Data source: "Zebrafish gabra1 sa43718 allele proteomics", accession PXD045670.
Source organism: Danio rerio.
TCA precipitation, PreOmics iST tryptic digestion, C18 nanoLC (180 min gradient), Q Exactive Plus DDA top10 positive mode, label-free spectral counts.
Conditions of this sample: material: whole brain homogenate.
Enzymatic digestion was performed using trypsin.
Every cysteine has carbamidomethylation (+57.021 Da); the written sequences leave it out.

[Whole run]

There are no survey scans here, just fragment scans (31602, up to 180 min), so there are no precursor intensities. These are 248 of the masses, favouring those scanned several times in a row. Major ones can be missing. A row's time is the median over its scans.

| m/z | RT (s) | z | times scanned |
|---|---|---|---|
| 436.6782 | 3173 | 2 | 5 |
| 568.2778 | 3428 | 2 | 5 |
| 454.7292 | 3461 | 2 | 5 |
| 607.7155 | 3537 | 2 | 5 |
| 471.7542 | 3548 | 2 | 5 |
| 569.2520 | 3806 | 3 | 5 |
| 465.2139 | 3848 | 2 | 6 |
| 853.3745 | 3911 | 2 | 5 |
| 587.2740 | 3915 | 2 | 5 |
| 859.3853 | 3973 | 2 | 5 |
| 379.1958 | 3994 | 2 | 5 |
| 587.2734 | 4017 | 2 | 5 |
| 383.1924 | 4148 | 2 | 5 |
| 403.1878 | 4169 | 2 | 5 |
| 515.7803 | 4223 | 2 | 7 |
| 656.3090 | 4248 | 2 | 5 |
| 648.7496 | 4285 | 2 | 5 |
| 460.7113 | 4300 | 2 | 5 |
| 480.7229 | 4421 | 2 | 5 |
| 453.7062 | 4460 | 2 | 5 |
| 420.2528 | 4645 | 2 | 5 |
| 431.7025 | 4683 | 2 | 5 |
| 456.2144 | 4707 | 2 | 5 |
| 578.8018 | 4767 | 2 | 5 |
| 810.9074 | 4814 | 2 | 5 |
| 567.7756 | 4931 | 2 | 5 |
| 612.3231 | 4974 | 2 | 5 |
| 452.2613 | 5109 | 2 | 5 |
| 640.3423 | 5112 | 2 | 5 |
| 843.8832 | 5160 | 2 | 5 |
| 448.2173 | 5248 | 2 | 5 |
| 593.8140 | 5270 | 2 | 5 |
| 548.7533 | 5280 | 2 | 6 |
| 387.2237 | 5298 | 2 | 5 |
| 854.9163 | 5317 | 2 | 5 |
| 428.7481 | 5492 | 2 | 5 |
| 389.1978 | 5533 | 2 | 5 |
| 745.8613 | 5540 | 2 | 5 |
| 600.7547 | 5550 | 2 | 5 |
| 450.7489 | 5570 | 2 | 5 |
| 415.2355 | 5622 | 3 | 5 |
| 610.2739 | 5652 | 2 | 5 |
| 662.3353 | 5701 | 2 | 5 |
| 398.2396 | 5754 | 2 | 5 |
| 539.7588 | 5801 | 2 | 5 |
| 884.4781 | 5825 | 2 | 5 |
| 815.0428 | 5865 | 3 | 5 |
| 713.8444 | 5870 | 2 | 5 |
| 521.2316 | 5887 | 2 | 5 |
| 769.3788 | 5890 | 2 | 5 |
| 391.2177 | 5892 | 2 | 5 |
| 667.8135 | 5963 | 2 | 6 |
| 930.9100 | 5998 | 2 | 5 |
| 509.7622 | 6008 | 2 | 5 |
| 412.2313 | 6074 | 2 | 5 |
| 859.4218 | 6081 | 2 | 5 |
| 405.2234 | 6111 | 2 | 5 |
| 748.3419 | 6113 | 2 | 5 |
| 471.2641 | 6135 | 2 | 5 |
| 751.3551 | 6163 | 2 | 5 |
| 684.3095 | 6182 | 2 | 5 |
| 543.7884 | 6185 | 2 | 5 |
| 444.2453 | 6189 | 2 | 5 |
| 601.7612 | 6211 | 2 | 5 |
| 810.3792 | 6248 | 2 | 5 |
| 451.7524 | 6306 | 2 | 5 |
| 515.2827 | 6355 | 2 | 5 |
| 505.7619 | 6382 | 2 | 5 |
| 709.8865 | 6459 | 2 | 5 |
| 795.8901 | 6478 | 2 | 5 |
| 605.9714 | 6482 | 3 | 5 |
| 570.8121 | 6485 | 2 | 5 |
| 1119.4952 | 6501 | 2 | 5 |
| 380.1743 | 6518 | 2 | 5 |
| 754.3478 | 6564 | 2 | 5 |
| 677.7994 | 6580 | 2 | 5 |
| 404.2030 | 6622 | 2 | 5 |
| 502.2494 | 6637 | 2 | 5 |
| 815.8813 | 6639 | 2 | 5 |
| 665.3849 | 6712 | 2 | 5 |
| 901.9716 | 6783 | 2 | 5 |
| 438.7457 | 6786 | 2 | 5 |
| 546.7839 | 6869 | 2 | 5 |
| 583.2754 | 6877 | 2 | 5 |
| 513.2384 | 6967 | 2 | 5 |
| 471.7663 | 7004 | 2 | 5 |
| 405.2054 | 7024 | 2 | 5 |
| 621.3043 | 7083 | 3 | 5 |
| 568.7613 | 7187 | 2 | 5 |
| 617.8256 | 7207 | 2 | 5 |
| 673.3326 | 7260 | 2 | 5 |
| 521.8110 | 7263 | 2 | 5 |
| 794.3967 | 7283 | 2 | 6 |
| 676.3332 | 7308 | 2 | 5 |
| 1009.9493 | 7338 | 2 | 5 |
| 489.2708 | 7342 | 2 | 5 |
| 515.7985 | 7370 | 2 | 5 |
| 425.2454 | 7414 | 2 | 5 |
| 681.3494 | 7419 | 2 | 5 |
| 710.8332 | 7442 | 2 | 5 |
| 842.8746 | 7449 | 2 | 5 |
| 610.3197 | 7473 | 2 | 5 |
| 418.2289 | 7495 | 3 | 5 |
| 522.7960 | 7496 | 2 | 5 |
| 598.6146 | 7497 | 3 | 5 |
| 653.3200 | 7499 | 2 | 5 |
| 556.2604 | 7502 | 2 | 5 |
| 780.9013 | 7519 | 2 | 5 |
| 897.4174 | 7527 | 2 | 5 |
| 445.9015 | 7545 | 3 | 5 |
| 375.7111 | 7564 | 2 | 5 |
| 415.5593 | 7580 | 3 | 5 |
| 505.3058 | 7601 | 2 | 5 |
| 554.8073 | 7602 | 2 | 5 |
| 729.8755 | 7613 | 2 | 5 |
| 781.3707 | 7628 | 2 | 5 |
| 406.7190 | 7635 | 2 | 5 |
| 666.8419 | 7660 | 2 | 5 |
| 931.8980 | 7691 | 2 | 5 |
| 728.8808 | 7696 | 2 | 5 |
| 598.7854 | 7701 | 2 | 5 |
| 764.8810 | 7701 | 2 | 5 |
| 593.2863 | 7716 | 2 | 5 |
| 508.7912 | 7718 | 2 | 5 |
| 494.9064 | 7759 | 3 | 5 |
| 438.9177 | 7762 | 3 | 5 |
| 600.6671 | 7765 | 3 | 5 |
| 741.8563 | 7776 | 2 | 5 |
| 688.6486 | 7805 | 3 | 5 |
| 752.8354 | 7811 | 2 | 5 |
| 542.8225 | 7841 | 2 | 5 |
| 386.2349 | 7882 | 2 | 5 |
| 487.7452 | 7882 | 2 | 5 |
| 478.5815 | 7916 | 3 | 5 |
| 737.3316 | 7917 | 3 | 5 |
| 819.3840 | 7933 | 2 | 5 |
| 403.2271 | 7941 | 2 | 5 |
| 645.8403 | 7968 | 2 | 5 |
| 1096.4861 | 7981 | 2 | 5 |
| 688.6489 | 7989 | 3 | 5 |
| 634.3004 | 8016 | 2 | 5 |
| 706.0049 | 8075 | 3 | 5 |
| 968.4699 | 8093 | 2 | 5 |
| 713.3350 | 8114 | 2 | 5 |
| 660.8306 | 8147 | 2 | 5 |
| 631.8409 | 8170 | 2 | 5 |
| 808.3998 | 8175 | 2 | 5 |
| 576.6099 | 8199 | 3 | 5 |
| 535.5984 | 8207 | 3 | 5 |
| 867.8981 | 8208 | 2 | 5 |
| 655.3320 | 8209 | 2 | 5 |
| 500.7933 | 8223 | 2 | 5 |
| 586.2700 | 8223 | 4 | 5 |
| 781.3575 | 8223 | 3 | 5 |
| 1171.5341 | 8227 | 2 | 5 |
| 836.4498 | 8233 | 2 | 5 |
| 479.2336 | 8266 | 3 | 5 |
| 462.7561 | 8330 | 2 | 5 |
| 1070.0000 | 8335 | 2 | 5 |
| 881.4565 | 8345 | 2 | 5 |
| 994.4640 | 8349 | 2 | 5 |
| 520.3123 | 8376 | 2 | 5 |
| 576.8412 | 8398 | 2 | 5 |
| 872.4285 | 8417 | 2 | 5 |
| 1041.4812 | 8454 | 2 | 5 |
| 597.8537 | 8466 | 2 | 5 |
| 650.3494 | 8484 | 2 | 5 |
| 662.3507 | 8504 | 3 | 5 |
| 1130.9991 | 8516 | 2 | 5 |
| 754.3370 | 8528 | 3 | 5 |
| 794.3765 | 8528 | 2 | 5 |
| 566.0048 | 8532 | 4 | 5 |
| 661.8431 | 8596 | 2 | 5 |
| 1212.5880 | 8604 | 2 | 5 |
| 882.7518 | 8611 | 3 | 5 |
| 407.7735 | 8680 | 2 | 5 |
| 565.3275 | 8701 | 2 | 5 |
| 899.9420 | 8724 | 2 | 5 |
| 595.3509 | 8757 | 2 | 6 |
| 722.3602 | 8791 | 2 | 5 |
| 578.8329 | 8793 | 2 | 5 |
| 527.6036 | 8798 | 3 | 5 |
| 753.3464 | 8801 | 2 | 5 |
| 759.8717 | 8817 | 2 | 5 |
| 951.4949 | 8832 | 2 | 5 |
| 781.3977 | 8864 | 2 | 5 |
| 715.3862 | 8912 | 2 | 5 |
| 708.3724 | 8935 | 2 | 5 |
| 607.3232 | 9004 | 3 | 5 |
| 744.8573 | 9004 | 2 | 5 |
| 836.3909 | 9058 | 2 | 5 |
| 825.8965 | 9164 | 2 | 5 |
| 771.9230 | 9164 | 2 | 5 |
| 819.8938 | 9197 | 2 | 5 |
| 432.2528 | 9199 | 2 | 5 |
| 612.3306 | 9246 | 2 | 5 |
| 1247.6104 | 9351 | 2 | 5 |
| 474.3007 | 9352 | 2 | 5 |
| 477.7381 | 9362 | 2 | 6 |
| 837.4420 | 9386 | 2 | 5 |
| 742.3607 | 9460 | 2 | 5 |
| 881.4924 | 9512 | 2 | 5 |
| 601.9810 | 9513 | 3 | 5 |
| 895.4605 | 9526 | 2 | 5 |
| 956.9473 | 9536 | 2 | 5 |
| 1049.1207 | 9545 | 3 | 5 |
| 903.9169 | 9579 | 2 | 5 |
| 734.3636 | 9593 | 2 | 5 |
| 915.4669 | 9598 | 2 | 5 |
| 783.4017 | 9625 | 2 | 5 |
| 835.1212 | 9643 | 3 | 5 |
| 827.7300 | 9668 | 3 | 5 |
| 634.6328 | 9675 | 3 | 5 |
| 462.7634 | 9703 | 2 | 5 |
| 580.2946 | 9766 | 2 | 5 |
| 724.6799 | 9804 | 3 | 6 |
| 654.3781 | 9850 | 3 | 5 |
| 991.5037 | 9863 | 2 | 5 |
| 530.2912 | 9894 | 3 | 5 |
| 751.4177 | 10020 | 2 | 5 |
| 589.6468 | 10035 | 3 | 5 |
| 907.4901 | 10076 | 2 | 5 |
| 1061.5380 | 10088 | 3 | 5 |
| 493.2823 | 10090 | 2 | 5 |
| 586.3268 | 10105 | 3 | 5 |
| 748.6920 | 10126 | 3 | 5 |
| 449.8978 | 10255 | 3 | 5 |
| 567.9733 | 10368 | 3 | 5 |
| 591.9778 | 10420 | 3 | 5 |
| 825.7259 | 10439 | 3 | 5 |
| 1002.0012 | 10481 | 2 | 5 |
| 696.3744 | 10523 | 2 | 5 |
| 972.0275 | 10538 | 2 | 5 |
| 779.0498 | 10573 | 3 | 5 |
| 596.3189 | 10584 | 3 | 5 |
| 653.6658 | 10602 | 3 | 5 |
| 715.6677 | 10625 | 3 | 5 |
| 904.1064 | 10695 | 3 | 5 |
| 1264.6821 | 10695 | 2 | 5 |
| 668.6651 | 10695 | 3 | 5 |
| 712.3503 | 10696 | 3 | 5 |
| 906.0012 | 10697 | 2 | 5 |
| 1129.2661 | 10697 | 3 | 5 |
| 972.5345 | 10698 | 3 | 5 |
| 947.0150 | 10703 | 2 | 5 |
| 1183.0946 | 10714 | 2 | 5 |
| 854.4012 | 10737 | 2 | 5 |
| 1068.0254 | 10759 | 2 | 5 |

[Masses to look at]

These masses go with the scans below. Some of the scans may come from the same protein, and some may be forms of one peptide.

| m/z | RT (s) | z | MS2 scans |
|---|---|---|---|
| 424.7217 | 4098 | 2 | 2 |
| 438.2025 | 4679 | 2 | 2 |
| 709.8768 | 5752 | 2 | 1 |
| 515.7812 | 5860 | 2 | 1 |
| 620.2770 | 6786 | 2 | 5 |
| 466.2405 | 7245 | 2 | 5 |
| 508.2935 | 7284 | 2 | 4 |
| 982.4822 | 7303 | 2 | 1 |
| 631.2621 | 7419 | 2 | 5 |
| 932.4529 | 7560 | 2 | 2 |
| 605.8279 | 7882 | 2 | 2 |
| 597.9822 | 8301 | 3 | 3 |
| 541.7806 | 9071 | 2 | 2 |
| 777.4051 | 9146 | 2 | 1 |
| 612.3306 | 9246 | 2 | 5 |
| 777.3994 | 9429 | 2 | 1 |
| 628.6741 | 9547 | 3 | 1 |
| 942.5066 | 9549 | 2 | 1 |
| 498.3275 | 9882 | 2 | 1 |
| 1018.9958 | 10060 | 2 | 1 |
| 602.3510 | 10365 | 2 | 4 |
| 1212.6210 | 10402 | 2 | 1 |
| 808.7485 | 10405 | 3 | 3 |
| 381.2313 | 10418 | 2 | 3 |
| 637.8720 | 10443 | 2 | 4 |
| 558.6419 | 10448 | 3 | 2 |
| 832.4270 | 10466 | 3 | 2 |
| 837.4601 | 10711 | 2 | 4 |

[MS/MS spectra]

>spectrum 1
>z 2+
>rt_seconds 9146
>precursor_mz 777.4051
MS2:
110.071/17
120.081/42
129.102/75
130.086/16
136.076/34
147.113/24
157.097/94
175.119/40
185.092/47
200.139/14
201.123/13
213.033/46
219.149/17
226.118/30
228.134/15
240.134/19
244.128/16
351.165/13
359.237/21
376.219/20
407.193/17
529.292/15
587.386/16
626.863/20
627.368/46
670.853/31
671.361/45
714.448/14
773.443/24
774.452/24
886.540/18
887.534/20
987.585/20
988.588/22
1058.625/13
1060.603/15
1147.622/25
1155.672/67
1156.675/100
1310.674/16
Call: DKYSTVEELITQK
ID confidence: 90%
Matched peaks:
y1+ 147.113
y3+ 376.219
y10+ 1147.622
y11+ 1310.674
b2+ 244.128
b3+ 407.193
y1-H2O+ 129.102
y1-NH3+ 130.086
b2-H2O+ 226.118
imm(Y) 136.076

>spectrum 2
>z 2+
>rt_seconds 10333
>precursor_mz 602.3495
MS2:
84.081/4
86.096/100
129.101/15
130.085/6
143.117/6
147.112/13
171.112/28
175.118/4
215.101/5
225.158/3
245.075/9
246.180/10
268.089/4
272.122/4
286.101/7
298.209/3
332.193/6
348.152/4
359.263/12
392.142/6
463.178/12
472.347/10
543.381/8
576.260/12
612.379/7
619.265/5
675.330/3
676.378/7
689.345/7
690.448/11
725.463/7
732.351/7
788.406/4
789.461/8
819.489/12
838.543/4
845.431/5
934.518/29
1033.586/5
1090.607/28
Call: IGVDEFALLVK
ID confidence: 90%
Matched peaks:
y1+ 147.112
y2+ 246.180
y3+ 359.263
y4+ 472.347
y5+ 543.381
y6+ 690.448
y7+ 819.489
y8+ 934.518
y9+ 1033.586
y10+ 1090.607
b2+ 171.112
b7+ 732.351
b8+ 845.431
y1-H2O+ 129.101
y1-NH3+ 130.085
a2+ 143.117
internal VD 215.101
internal DE 245.075
internal GVD 272.122
internal ALL 298.209
internal FAL 332.193
internal EFA 348.152
internal DEF 392.142
internal DEFA 463.178
imm(K-NH3) 84.081
imm(L/I) 86.096

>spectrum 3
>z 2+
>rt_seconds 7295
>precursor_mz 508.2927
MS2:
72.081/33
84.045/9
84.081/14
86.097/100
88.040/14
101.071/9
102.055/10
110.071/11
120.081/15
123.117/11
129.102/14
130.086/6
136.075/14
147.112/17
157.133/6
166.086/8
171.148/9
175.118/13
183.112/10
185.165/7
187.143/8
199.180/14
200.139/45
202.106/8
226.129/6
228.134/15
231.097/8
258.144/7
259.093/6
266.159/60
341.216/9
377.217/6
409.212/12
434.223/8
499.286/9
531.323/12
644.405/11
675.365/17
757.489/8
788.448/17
Call: NLLLQASEK
ID confidence: 99%
Matched peaks:
y1+ 147.112
y4+ 434.223
y6+ 675.365
y7+ 788.448
b2+ 228.134
b3+ 341.216
y1-H2O+ 129.102
y1-NH3+ 130.086
y2-H2O+ 258.144
a2+ 200.139
precursor-H2O++ 499.286
imm(E-H2O) 84.045
imm(K-NH3) 84.081
imm(L/I) 86.097
imm(Q) 101.071
imm(E) 102.055

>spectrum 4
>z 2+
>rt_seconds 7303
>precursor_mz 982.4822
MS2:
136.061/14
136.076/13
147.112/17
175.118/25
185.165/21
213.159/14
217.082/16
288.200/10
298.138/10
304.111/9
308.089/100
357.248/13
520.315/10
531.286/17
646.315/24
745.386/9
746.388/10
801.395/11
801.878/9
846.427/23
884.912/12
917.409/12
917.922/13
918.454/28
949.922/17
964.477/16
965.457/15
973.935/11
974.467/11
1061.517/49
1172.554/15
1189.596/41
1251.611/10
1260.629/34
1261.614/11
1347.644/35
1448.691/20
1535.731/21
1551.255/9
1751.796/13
Call: LVSESTSAQSQTVDENLR
ID confidence: 99%
Matched peaks:
y1+ 175.118
y2+ 288.200
y4+ 531.286
y5+ 646.315
y6+ 745.386
y7+ 846.427
y9+ 1061.517
y12+ 1347.644
y13+ 1448.691
y14+ 1535.731
y16+ 1751.796
b2+ 213.159
y10-NH3+ 1172.554
a2+ 185.165
internal SE 217.082
internal SES 304.111

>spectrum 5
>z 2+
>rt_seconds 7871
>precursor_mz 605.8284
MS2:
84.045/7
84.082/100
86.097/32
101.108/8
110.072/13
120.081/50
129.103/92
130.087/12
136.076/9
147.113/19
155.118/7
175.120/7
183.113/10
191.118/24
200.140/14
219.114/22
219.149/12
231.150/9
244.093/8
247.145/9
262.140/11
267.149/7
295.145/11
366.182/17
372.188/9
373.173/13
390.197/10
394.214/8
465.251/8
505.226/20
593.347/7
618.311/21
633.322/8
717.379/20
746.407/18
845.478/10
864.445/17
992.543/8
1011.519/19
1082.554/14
Call: KAFFVIDQDK
ID confidence: 99%
Matched peaks:
y1+ 147.113
y2+ 262.140
y3+ 390.197
y4+ 505.226
y5+ 618.311
y6+ 717.379
y7+ 864.445
y8+ 1011.519
y9+ 1082.554
b2+ 200.140
b5+ 593.347
y1-H2O+ 129.103
y1-NH3+ 130.087
y3-H2O+ 372.188
y3-NH3+ 373.173
b2-NH3+ 183.113
a1+ 101.108
internal AF-CO 191.118
internal AF 219.114
internal FV-CO 219.149
internal DQ 244.093
internal FV 247.145
internal FF-CO 267.149
internal FF 295.145
internal AFF 366.182
internal FFV 394.214
internal AFFV 465.251
imm(Q-NH3) 84.045
imm(K-NH3) 84.082
imm(L/I) 86.097
imm(F) 120.081

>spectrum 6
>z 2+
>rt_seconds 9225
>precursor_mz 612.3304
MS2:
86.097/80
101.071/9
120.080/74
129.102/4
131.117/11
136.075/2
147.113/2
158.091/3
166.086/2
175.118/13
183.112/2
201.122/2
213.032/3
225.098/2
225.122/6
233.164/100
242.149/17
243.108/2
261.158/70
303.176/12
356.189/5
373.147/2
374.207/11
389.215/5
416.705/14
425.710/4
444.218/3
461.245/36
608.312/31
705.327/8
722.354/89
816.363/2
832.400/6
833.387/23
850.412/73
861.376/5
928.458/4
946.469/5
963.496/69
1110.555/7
Call: LFLQNFSAGAR
ID confidence: 99%
Matched peaks:
y1+ 175.118
y3+ 303.176
y5+ 461.245
y6+ 608.312
y7+ 722.354
y8+ 850.412
y8++ 425.710
y9+ 963.496
y10+ 1110.555
b2+ 261.158
y1-NH3+ 158.091
y5-NH3+ 444.218
y7-NH3+ 705.327
y8-H2O+ 832.400
y8-NH3+ 833.387
y8-H2O++ 416.705
y9-NH3+ 946.469
a2+ 233.164
internal LQ 242.149
internal QN 243.108
internal LQN 356.189
internal FLQ 389.215
imm(L/I) 86.097
imm(Q) 101.071
imm(F) 120.080

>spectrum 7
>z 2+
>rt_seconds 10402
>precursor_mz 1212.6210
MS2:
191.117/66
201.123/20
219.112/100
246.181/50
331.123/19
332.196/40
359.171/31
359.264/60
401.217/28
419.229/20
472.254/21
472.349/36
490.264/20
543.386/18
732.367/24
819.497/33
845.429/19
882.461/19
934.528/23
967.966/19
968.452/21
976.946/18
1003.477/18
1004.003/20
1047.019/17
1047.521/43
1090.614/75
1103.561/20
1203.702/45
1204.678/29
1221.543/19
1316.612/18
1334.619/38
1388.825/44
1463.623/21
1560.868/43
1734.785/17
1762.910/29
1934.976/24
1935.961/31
Against scan 2, this peptide measures about 1220.54 Da heavier. The peaks in common include that scan's y2+, y3+, y4+, y5+, y7+, y8+ and y10+.
Call: AFLSAGDSDGDGKIGVDEFALLVK
ID confidence: 99%
Matched peaks:
y2+ 246.181
y3+ 359.264
y4+ 472.349
y5+ 543.386
y7+ 819.497
y8+ 934.528
y10+ 1090.614
y11+ 1203.702
y13+ 1388.825
y15+ 1560.868
y17+ 1762.910
y19+ 1934.976
y21++ 1047.019
y22++ 1103.561
b2+ 219.112
b3+ 332.196
b4+ 419.229
b5+ 490.264
b13+ 1221.543
b14+ 1334.619
b18+ 1734.785
b20++ 976.946
b4-H2O+ 401.217
b5-H2O+ 472.254
b14-H2O+ 1316.612
a2+ 191.117
internal LS 201.123
internal SAGD 331.123

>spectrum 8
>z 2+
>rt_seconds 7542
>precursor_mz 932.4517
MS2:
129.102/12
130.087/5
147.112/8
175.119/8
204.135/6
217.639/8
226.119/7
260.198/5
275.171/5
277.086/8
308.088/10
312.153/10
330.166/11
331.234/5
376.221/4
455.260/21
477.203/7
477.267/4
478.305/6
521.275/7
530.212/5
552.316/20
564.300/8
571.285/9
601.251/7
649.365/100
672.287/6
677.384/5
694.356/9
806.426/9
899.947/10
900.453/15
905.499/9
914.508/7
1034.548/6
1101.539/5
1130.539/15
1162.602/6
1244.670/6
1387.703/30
Call: ISEM(ox)PQQEVEISTTAGK
ID confidence: 99%
Matched peaks:
y1+ 147.112
y2+ 204.135
y3+ 275.171
y4+ 376.221
y5+ 477.267
y6+ 564.300
y7+ 677.384
y8+ 806.426
y9+ 905.499
y10+ 1034.548
y11+ 1162.602
y13+ 1387.703
y13++ 694.356
b3+ 330.166
b4+ 477.203
y1-H2O+ 129.102
y1-NH3+ 130.087
b3-H2O+ 312.153
precursor-CH4SO++ 900.453

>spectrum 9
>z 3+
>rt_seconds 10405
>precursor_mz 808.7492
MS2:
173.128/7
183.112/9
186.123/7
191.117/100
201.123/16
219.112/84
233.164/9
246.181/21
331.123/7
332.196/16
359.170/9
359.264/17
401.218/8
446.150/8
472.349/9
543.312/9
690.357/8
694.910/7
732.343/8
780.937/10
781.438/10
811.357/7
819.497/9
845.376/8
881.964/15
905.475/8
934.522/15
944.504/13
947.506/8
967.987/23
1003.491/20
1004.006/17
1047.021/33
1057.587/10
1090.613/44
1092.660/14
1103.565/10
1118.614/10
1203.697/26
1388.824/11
The same neutral mass as scan 7, in a different charge state and at about the same time. Shared peaks include that scan's y4+, y7+, y8+, y10+, y11+, y13+, y21++ and y22++.
Call: AFLSAGDSDGDGKIGVDEFALLVK
ID confidence: 99%
Matched peaks:
y2+ 246.181
y3+ 359.264
y4+ 472.349
y7+ 819.497
y8+ 934.522
y10+ 1090.613
y11+ 1203.697
y13+ 1388.824
y13++ 694.910
y15++ 780.937
y17++ 881.964
y19++ 967.987
y21++ 1047.021
y22++ 1103.565
b2+ 219.112
b3+ 332.196
b4-H2O+ 401.218
a2+ 191.117
internal LS-CO 173.128
internal LS-H2O 183.112
internal GK 186.123
internal LS 201.123
internal SAGD 331.123
y15++ 13C 781.438

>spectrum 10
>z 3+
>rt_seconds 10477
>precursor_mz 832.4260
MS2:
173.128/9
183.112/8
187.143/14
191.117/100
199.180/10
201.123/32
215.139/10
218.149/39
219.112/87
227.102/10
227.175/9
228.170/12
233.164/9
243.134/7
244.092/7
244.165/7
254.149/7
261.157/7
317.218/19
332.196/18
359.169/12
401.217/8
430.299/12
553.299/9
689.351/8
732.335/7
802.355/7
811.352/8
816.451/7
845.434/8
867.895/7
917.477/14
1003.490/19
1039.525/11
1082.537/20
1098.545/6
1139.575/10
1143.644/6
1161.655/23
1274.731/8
Relative to scan 7, this peptide measures about 71.03 Da heavier. Recurring here: that scan's b2+ and b3+. Moved by the same mass, divided by the ion's charge: that scan's y2+ to 317.218 (y3+ here), y3+ to 430.299 (y4+ here), y10+ to 1161.655 (y11+ here), y11+ to 1274.731 (y12+ here), y21++ to 1082.537 (y22++ here).
Call: AFLSAGDSDGDGKIGVDEFALLVKA
ID confidence: 90%
Matched peaks:
y2+ 218.149
y3+ 317.218
y4+ 430.299
y11+ 1161.655
y12+ 1274.731
y16++ 816.451
y18++ 917.477
y20++ 1003.490
y22++ 1082.537
b2+ 219.112
b3+ 332.196
b18++ 867.895
b23++ 1139.575
y2-NH3+ 201.123
y11-H2O+ 1143.644
b4-H2O+ 401.217
a2+ 191.117
internal LL-CO 199.180
internal LL 227.175
internal VK 228.170
internal FL-CO 233.164
internal AGD 244.092
internal FL 261.157

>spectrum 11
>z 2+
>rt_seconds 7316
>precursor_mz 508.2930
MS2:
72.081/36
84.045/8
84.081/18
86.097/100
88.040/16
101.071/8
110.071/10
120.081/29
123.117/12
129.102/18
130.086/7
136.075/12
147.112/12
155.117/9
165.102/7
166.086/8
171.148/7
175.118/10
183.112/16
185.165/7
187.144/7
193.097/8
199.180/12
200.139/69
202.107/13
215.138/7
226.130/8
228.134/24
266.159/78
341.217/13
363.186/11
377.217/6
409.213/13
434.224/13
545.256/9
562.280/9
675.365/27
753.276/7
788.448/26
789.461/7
The same precursor as scan 3 and at about the same time. Shared peaks include that scan's b2+, b3+, y1+, y4+, y6+ and y7+.
Call: NLLLQASEK
ID confidence: 99%
Matched peaks:
y1+ 147.112
y3+ 363.186
y4+ 434.224
y5+ 562.280
y6+ 675.365
y7+ 788.448
b2+ 228.134
b3+ 341.217
y1-H2O+ 129.102
y1-NH3+ 130.086
y5-NH3+ 545.256
a2+ 200.139
imm(E-H2O) 84.045
imm(K-NH3) 84.081
imm(L/I) 86.097
imm(Q) 101.071

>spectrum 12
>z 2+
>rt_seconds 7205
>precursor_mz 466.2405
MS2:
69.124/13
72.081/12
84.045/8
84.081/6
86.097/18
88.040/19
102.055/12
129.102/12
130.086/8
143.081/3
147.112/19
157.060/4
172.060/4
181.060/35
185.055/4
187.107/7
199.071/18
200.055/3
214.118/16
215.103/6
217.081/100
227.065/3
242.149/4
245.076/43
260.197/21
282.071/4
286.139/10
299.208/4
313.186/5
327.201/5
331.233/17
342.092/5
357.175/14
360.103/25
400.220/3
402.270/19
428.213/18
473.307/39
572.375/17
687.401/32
Call: DEDVAAALK
ID confidence: 99%
Matched peaks:
y1+ 147.112
y2+ 260.197
y3+ 331.233
y4+ 402.270
y5+ 473.307
y6+ 572.375
y7+ 687.401
b2+ 245.076
b3+ 360.103
y1-H2O+ 129.102
y1-NH3+ 130.086
b2-H2O+ 227.065
b3-H2O+ 342.092
a1+ 88.040
a2+ 217.081
internal AA 143.081
internal DV-CO 187.107
internal AAA 214.118
internal DV 215.103
internal VAA 242.149
internal DVA 286.139
internal VAAA 313.186
internal AAAL 327.201
internal DVAA 357.175
imm(V) 72.081
imm(E-H2O) 84.045
imm(K-NH3) 84.081
imm(L/I) 86.097
imm(E) 102.055

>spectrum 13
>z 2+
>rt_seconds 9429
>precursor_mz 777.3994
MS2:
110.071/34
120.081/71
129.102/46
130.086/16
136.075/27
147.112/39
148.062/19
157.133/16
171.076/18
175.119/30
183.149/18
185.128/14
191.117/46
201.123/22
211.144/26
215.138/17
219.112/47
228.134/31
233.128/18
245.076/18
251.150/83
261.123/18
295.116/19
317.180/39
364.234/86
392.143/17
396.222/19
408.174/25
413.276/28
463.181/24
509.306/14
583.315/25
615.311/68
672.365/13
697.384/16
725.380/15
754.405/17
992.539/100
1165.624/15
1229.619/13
Call: AFEDVPAVQIYSSK
ID confidence: 90%
Matched peaks:
y1+ 147.112
y6+ 725.380
y9+ 992.539
b2+ 219.112
b4+ 463.181
y1-H2O+ 129.102
y1-NH3+ 130.086
a2+ 191.117
internal FED 392.143
internal PAVQ 396.222
internal PAVQI 509.306
imm(F) 120.081
imm(Y) 136.075

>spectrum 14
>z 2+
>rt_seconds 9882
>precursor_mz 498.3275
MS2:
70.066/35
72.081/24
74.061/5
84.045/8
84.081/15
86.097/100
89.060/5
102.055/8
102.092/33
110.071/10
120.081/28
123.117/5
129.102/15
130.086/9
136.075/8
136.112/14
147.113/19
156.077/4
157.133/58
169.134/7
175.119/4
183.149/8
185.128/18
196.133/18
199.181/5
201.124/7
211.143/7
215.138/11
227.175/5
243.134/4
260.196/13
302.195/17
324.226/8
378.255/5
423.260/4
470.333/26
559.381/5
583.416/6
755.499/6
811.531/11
Call: AIEVLPILK
ID confidence: 99%
Matched peaks:
y1+ 147.113
y2+ 260.196
y4+ 470.333
y5+ 583.416
y7+ 811.531
b2+ 185.128
y1-H2O+ 129.102
y1-NH3+ 130.086
a2+ 157.133
internal LP-CO 183.149
internal IL-CO 199.181
internal LP 211.143
internal IE-CO 215.138
internal IL 227.175
internal IE 243.134
internal LPI 324.226
imm(P) 70.066
imm(V) 72.081
imm(E-H2O) 84.045
imm(K-NH3) 84.081
imm(L/I) 86.097
imm(E) 102.055

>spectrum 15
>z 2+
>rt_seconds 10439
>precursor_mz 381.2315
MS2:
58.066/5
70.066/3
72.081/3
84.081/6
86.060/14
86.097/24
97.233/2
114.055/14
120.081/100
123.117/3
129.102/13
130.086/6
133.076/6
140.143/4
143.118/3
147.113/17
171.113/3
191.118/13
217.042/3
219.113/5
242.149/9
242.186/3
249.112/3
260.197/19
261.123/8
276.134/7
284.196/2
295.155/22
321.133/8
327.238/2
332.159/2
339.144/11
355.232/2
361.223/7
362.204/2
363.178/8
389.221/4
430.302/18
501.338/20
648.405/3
Call: (ac)-AFAGILK
ID confidence: 98%
Matched peaks:
y1+ 147.113
y2+ 260.197
y4+ 430.302
y5+ 501.338
y6+ 648.405
b1+ 114.055
b2+ 261.123
b3+ 332.159
y1-H2O+ 129.102
y1-NH3+ 130.086
y2-H2O+ 242.186
a1+ 86.060
internal GI-CO 143.118
internal GI 171.113
internal FA-CO 191.118
internal FA 219.113
internal AGI 242.149
internal FAG 276.134
internal GIL 284.196
internal AGIL 355.232
imm(K-NH3) 84.081
imm(L/I) 86.097
imm(F) 120.081

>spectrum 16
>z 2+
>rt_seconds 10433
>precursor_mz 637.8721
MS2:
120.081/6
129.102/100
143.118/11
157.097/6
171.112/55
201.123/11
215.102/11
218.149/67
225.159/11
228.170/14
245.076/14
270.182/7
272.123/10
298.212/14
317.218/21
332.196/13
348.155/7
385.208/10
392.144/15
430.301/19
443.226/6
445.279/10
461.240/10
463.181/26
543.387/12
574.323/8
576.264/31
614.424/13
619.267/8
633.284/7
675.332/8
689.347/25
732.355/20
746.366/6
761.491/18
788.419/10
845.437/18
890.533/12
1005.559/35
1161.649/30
Against scan 2, this peptide measures about 71.05 Da heavier. Recurring here: that scan's b2+, b7+ and b8+. Shifted by that mass: scan 2's y2+ to 317.218 (y3+ here), y3+ to 430.301 (y4+ here), y4+ to 543.387 (y5+ here), y5+ to 614.424 (y6+ here), y6+ to 761.491 (y7+ here).
Call: IGVDEFALLVKA
ID confidence: 99%
Matched peaks:
y2+ 218.149
y3+ 317.218
y4+ 430.301
y5+ 543.387
y6+ 614.424
y7+ 761.491
y8+ 890.533
y9+ 1005.559
y11+ 1161.649
b2+ 171.112
b3+ 270.182
b4+ 385.208
b7+ 732.355
b8+ 845.437
y2-NH3+ 201.123
a2+ 143.118
internal GV-CO 129.102
internal GV 157.097
internal VD 215.102
internal VK 228.170
internal DE 245.076
internal GVD 272.123
internal ALL 298.212
internal FAL 332.196
internal EFA 348.155
internal DEF 392.144
internal FALL 445.279
internal EFAL 461.240
internal DEFA 463.181
imm(F) 120.081

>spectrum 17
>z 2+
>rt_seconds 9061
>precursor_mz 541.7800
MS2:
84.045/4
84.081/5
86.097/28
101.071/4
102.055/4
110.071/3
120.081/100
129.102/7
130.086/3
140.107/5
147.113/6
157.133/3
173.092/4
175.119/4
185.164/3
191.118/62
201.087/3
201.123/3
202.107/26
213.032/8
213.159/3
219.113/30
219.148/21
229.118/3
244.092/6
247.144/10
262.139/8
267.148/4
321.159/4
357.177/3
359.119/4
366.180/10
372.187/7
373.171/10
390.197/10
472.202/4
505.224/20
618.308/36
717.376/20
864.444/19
Relative to scan 5, this peptide measures about 128.10 Da lighter. Recurring here: that scan's y1+, y2+, y3+, y4+, y5+, y6+ and y7+.
Call: AFFVIDQDK
ID confidence: 99%
Matched peaks:
y1+ 147.113
y2+ 262.139
y3+ 390.197
y4+ 505.224
y5+ 618.308
y6+ 717.376
y7+ 864.444
b2+ 219.113
b3+ 366.180
y1-H2O+ 129.102
y1-NH3+ 130.086
y3-H2O+ 372.187
y3-NH3+ 373.171
a2+ 191.118
internal VI-CO 185.164
internal ID-CO 201.123
internal VI 213.159
internal FV-CO 219.148
internal ID 229.118
internal DQ 244.092
internal FV 247.144
internal IDQ 357.177
internal DQD 359.119
internal IDQD 472.202
imm(Q-NH3) 84.045
imm(K-NH3) 84.081
imm(L/I) 86.097
imm(Q) 101.071
imm(F) 120.081

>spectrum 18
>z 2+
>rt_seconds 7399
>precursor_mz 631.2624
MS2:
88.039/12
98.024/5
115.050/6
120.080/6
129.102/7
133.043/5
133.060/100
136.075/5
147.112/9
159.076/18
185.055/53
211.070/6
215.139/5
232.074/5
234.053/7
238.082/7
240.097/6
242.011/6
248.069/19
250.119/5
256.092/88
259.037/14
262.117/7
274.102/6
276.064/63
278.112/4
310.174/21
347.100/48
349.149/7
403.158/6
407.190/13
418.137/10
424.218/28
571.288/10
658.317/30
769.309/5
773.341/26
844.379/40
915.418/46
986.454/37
Call: DCAAADSFNYK
ID confidence: 99%
Matched peaks:
y1+ 147.112
y2+ 310.174
y3+ 424.218
y4+ 571.288
y5+ 658.317
y6+ 773.341
y7+ 844.379
y8+ 915.418
y9+ 986.454
b2+ 276.064
b3+ 347.100
b4+ 418.137
y1-H2O+ 129.102
y3-NH3+ 407.190
a1+ 88.039
a2+ 248.069
internal CA 232.074
internal NY-CO 250.119
internal ADS-H2O 256.092
internal FN 262.117
internal ADS 274.102
internal NY 278.112
internal SFN 349.149
imm(F) 120.080
imm(C(cam)) 133.043
imm(Y) 136.075

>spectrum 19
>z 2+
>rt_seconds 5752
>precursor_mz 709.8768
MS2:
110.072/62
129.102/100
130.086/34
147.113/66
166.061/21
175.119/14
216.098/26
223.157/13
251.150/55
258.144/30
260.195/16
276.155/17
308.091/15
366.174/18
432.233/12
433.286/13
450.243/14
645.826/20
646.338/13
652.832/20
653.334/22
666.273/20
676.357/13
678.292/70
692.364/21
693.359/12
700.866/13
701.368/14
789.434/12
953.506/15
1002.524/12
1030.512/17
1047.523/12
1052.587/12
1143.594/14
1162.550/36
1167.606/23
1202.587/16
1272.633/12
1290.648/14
Call: KKDEELSEALEK
ID confidence: 90%
Matched peaks:
y1+ 147.113
y2+ 276.155
y6+ 676.357
y7+ 789.434
y9+ 1047.523
y10+ 1162.550
y11+ 1290.648
y11++ 645.826
b9+ 1030.512
b10+ 1143.594
b11+ 1272.633
y1-H2O+ 129.102
y1-NH3+ 130.086
y2-H2O+ 258.144
precursor-H2O++ 700.866
precursor-NH3++ 701.368

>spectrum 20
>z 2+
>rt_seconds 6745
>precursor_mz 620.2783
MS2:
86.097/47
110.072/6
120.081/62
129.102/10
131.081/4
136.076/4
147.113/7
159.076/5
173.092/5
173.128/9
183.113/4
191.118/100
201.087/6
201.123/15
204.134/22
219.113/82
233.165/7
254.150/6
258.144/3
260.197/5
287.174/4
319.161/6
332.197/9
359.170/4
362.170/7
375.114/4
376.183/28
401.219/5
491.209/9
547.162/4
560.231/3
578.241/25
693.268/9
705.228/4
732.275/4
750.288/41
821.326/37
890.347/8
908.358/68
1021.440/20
Against scan 9, this peptide measures about 1184.68 Da lighter. The peaks in common include that scan's b2+ and b3+. Moved by the same mass: scan 9's y13+ to 204.134 (y2+ here).
Call: AFLSAGDSDGDGK
ID confidence: 99%
Matched peaks:
y1+ 147.113
y2+ 204.134
y3+ 319.161
y4+ 376.183
y5+ 491.209
y6+ 578.241
y7+ 693.268
y8+ 750.288
y9+ 821.326
y10+ 908.358
y11+ 1021.440
b2+ 219.113
b3+ 332.197
y1-H2O+ 129.102
y6-H2O+ 560.231
y8-H2O+ 732.275
y10-H2O+ 890.347
b4-H2O+ 401.219
a2+ 191.118
internal SA-CO 131.081
internal SA 159.076
internal LS-CO 173.128
internal LS-H2O 183.113
internal LS 201.123
internal GDSD 375.114
imm(L/I) 86.097
imm(F) 120.081

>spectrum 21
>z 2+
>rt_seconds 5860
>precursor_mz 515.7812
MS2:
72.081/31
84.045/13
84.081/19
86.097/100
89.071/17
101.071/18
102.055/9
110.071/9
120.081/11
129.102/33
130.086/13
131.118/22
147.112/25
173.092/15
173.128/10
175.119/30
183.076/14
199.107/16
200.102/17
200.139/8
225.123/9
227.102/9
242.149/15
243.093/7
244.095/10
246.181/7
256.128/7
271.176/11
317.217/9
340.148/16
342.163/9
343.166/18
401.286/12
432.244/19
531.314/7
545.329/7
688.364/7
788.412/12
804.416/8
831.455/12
Call: LQNEIDAVK with an M+1 precursor
ID confidence: 90%
Matched peaks:
y1+ 147.112
y2+ 246.181
y3+ 317.217
y4+ 432.244
y5+ 545.329
y7+ 788.412
b2+ 242.149
y1-H2O+ 129.102
y1-NH3+ 130.086
b2-NH3+ 225.123
imm(V) 72.081
imm(E-H2O) 84.045
imm(K-NH3) 84.081
imm(L/I) 86.097
imm(Q) 101.071
imm(E) 102.055

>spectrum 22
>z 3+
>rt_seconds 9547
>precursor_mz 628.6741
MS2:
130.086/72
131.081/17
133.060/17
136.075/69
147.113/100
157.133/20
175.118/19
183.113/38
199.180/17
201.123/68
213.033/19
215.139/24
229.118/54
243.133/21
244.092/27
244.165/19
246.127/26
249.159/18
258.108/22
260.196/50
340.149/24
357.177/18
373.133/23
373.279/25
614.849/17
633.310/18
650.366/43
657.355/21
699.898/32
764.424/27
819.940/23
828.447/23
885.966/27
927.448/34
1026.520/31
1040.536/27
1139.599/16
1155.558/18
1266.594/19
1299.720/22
Call: LDQEVAEVDRNIELLK
ID confidence: 99%
Matched peaks:
y1+ 147.113
y2+ 260.196
y3+ 373.279
y10++ 614.849
y11+ 1299.720
y11++ 650.366
y12++ 699.898
y13++ 764.424
y14++ 828.447
y15++ 885.966
b2+ 229.118
b3+ 357.177
b10+ 1155.558
y1-NH3+ 130.086
y14-NH3++ 819.940
b3-NH3+ 340.149
a2+ 201.123
internal IE-CO 215.139
internal IE 243.133
internal DQ 244.092
internal QE 258.108
internal DQE 373.133

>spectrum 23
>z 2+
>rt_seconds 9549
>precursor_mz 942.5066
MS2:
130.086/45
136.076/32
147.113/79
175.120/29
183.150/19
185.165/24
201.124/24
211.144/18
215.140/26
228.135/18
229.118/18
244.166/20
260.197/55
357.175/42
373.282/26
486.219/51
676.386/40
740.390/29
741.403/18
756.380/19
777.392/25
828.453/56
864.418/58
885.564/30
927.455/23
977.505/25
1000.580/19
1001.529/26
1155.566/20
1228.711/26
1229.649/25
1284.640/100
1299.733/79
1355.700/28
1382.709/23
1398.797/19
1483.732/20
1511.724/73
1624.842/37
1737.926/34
Same neutral mass as scan 22, in a different charge state and at about the same time. Recurring here: scan 22's b2+, b3+, b10+, y1+, y2+, y3+, y11+ and y14++.
Call: LDQEVAEVDRNIELLK
ID confidence: 99%
Matched peaks:
y1+ 147.113
y2+ 260.197
y3+ 373.282
y7+ 885.564
y8+ 1000.580
y10+ 1228.711
y11+ 1299.733
y12+ 1398.797
y14++ 828.453
b2+ 229.118
b3+ 357.175
b4+ 486.219
b10+ 1155.566
b12+ 1382.709
b13+ 1511.724
b13++ 756.380
b14+ 1624.842
b15+ 1737.926
y1-NH3+ 130.086
a2+ 201.124
a13+ 1483.732
internal NI 228.135

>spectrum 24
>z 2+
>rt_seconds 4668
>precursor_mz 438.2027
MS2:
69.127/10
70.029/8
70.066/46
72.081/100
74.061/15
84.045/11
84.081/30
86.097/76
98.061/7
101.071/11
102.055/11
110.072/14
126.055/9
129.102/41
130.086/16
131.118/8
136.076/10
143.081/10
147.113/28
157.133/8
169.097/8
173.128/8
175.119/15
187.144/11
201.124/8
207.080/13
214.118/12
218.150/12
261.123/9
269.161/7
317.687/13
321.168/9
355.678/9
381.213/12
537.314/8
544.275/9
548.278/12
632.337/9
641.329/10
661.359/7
Call: M(ox)SPYYAK
ID confidence: 99%
Matched peaks:
y1+ 147.113
y2+ 218.150
y3+ 381.213
y4+ 544.275
y5+ 641.329
y5++ 321.168
y1-H2O+ 129.102
y1-NH3+ 130.086
y2-NH3+ 201.124
y6-H2O++ 355.678
a2+ 207.080
imm(P) 70.066
imm(K-NH3) 84.081
imm(Y) 136.076

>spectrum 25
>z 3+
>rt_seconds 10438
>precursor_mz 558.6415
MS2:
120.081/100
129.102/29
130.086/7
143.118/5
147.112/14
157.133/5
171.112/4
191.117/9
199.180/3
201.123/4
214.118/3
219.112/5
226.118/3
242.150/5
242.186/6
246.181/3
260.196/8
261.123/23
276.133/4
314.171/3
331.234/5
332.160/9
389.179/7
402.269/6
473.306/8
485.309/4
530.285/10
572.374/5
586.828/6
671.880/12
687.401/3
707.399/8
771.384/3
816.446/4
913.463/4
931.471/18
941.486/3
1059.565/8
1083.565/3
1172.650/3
Relative to scan 15, this peptide measures about 912.45 Da heavier. Recurring here: scan 15's b2+, b3+, y1+ and y2+.
Call: (ac)-AFAGILKDEDVAAALK
ID confidence: 99%
Matched peaks:
y1+ 147.112
y2+ 260.196
y3+ 331.234
y4+ 402.269
y5+ 473.306
y6+ 572.374
y7+ 687.401
y8+ 816.446
y9+ 931.471
y10+ 1059.565
y10++ 530.285
y11+ 1172.650
y11++ 586.828
y13++ 671.880
y14++ 707.399
b2+ 261.123
b3+ 332.160
b4+ 389.179
y1-H2O+ 129.102
y1-NH3+ 130.086
y2-H2O+ 242.186
y9-H2O+ 913.463
internal GI-CO 143.118
internal GI 171.112
internal FA-CO 191.117
internal AAA 214.118
internal FA 219.112
internal AGI 242.150
internal FAG 276.133
imm(F) 120.081

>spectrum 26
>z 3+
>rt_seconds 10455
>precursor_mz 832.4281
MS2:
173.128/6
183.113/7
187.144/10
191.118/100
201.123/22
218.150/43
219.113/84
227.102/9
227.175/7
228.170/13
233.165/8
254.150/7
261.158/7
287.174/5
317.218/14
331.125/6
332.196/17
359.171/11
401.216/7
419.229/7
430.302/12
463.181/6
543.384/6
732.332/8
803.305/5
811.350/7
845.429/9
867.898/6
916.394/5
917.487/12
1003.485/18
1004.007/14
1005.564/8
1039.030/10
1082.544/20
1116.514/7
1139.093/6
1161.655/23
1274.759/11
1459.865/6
Same precursor as scan 10 and at about the same time. Recurring here: scan 10's b18++, y2+, y3+, y4+, y11+, y12+, y18++ and y22++.
Call: AFLSAGDSDGDGKIGVDEFALLVKA
ID confidence: 99%
Matched peaks:
y2+ 218.150
y3+ 317.218
y4+ 430.302
y5+ 543.384
y9+ 1005.564
y11+ 1161.655
y12+ 1274.759
y14+ 1459.865
y18++ 917.487
y21++ 1039.030
y22++ 1082.544
y23++ 1139.093
b2+ 219.113
b3+ 332.196
b4+ 419.229
b18++ 867.898
y2-NH3+ 201.123
b4-H2O+ 401.216
a2+ 191.118
internal LL 227.175
internal VK 228.170
internal SAGD 331.125
internal DEFA 463.181

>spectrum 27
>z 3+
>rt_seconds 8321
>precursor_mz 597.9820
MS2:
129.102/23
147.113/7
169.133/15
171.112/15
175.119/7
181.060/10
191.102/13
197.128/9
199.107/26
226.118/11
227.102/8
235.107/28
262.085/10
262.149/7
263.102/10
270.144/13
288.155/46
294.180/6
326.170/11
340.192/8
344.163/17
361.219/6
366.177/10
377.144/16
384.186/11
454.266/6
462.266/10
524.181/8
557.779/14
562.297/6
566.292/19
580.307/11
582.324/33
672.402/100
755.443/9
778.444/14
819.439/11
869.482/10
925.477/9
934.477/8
Call: GAKPEVPVM(ox)PQGTPVPTA
ID confidence: 90%
Matched peaks:
y2+ 191.102
y3+ 288.155
b6+ 582.324
b7++ 340.192
b8+ 778.444
b9+ 925.477
y3-H2O+ 270.144
internal PVP 294.180
internal PEV 326.170
internal PVM(ox) 344.163
internal PQGT 384.186
internal KPEV 454.266
internal PQGTPV 580.307

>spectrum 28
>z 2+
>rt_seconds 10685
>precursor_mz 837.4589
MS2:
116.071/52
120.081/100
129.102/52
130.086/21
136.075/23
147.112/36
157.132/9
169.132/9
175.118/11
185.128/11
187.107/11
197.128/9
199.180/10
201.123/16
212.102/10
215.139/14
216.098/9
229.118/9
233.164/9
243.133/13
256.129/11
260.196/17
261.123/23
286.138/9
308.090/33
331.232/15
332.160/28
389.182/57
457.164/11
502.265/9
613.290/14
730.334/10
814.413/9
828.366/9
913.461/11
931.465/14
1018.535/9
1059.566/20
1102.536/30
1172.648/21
The same neutral mass as scan 25, in a different charge state, but 4 min later. Shared peaks include that scan's b3+, b4+, y1+, y2+, y3+, y9+, y10+ and y11+.
Call: (ac)-AFAGILKDEDVAAALK
ID confidence: 99%
Matched peaks:
y1+ 147.112
y2+ 260.196
y3+ 331.232
y9+ 931.465
y10+ 1059.566
y11+ 1172.648
b2+ 261.123
b3+ 332.160
b4+ 389.182
b5+ 502.265
b10+ 1102.536
y1-H2O+ 129.102
y1-NH3+ 130.086
y9-H2O+ 913.461
internal AL-CO 157.132
internal AL 185.128
internal DVA 286.138
imm(F) 120.081

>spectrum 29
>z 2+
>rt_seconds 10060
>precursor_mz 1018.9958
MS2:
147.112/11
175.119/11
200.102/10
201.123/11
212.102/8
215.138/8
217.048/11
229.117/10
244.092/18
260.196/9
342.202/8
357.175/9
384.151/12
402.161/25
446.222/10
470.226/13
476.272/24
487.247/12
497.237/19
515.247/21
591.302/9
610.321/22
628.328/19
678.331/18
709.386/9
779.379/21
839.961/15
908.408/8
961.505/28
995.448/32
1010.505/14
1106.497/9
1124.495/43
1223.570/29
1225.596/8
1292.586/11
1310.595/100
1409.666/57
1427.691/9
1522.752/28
Call: GTQDLLVSVESETSDSELK
ID confidence: 99%
Matched peaks:
y1+ 147.112
y2+ 260.196
y4+ 476.272
y5+ 591.302
y6+ 678.331
y7+ 779.379
y9+ 995.448
y10+ 1124.495
y11+ 1223.570
y12+ 1310.595
y13+ 1409.666
y14+ 1522.752
b4+ 402.161
b5+ 515.247
b6+ 628.328
y10-H2O+ 1106.497
y12-H2O+ 1292.586
b4-H2O+ 384.151
b5-H2O+ 497.237
b6-H2O+ 610.321
b7-H2O+ 709.386
internal DL-CO 201.123
internal DL 229.117
internal QD 244.092
internal DLL 342.202
internal QDL 357.175

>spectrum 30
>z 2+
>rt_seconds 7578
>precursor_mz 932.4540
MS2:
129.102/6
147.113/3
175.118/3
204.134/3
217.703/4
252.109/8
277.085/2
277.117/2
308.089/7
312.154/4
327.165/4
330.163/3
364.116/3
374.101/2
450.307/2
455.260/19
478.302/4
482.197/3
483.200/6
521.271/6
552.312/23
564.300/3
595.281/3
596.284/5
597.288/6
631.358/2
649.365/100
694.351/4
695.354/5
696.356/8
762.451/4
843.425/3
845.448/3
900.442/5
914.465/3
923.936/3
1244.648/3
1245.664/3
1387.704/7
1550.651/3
Same precursor as scan 8. Shared peaks include that scan's b3+, y1+, y2+, y6+, y13+ and y13++.
Call: ISEM(ox)PQQEVEISTTAGK
ID confidence: 90%
Matched peaks:
y1+ 147.113
y2+ 204.134
y6+ 564.300
y13+ 1387.704
y13++ 694.351
b3+ 330.163
y1-H2O+ 129.102
b3-H2O+ 312.154
precursor-NH3++ 923.936

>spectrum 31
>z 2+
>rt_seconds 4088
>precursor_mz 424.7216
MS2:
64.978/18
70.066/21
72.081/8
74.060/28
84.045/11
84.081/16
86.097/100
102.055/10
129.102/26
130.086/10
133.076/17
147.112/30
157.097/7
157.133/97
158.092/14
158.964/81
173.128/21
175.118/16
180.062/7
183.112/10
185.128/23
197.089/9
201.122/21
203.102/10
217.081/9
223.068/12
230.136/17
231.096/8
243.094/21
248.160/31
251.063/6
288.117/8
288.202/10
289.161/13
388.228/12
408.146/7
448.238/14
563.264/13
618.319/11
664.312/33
Call: ALTDAETK
ID confidence: 99%
Matched peaks:
y1+ 147.112
y2+ 248.160
y4+ 448.238
y5+ 563.264
y6+ 664.312
b2+ 185.128
y1-H2O+ 129.102
y1-NH3+ 130.086
a2+ 157.133
internal ET-CO 203.102
internal TD 217.081
internal ET 231.096
internal TDA 288.117
imm(T) 74.060
imm(E-H2O) 84.045
imm(K-NH3) 84.081
imm(L/I) 86.097
imm(E) 102.055

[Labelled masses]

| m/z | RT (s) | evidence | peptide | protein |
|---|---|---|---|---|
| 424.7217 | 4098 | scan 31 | ALTDAETK | pvalb2 |
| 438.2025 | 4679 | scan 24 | M(ox)SPYYAK | atp5mj |
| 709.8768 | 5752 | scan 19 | KKDEELSEALEK | tsg101a |
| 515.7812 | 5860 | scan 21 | LQNEIDAVK with an M+1 precursor | krt4 (or a close relative) |
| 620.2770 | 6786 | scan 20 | AFLSAGDSDGDGK | pvalb2 |
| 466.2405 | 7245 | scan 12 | DEDVAAALK | pvalb2 |
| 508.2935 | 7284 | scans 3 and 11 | NLLLQASEK | lamb1a |
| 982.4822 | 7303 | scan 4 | LVSESTSAQSQTVDENLR | ttyh3a |
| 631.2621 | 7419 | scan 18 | DCAAADSFNYK | pvalb2 |
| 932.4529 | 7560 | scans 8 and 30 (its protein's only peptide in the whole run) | ISEM(ox)PQQEVEISTTAGK | brd4 (rests on one peptide) |
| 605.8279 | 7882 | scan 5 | KAFFVIDQDK | pvalb2 |
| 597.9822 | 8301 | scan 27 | GAKPEVPVM(ox)PQGTPVPTA | rps3 |
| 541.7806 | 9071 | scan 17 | AFFVIDQDK | pvalb2 |
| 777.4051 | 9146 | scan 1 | DKYSTVEELITQK | lamb1a |
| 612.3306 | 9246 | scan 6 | LFLQNFSAGAR | pvalb2 |
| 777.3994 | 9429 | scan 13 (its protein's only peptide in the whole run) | AFEDVPAVQIYSSK | clasp1a (rests on one peptide) |
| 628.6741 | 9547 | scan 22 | LDQEVAEVDRNIELLK | tsg101a |
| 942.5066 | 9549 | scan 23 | LDQEVAEVDRNIELLK | tsg101a |
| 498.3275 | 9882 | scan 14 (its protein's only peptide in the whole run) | AIEVLPILK | triob (rests on one peptide) |
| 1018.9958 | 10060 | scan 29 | GTQDLLVSVESETSDSELK | lamb1a |
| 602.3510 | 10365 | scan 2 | IGVDEFALLVK | pvalb2 |
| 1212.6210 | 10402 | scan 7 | AFLSAGDSDGDGKIGVDEFALLVK | pvalb2 |
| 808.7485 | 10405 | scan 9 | AFLSAGDSDGDGKIGVDEFALLVK | pvalb2 |
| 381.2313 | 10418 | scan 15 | (ac)-AFAGILK | pvalb2 |
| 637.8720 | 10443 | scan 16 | IGVDEFALLVKA | pvalb2 |
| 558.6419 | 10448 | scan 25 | (ac)-AFAGILKDEDVAAALK | pvalb2 |
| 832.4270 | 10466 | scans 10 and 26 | AFLSAGDSDGDGKIGVDEFALLVKA | pvalb2 |
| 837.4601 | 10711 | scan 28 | (ac)-AFAGILKDEDVAAALK | pvalb2 |

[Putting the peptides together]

- Scans 1, 3, 11 and 29: 3 peptides of Laminin subunit beta-1 (lamb1a, Q8JHV7). These scans cover residues 1620-1638, 1694-1706 and 1726-1734 of its 1785 residues.
- Scans 2, 5, 6, 7, 9, 10, 12, 15, 16, 17, 18, 20, 25, 26, 28 and 31: 13 peptides of Parvalbumin-2 (pvalb2, Q9I8V0). These scans cover residues 2-28, 46-55 and 66-109 of its 109 residues.
- Scans 19, 22 and 23: 2 peptides of Tumor susceptibility 101a (tsg101a, Q6IQ70). These scans cover residues 277-304 of its 390 residues.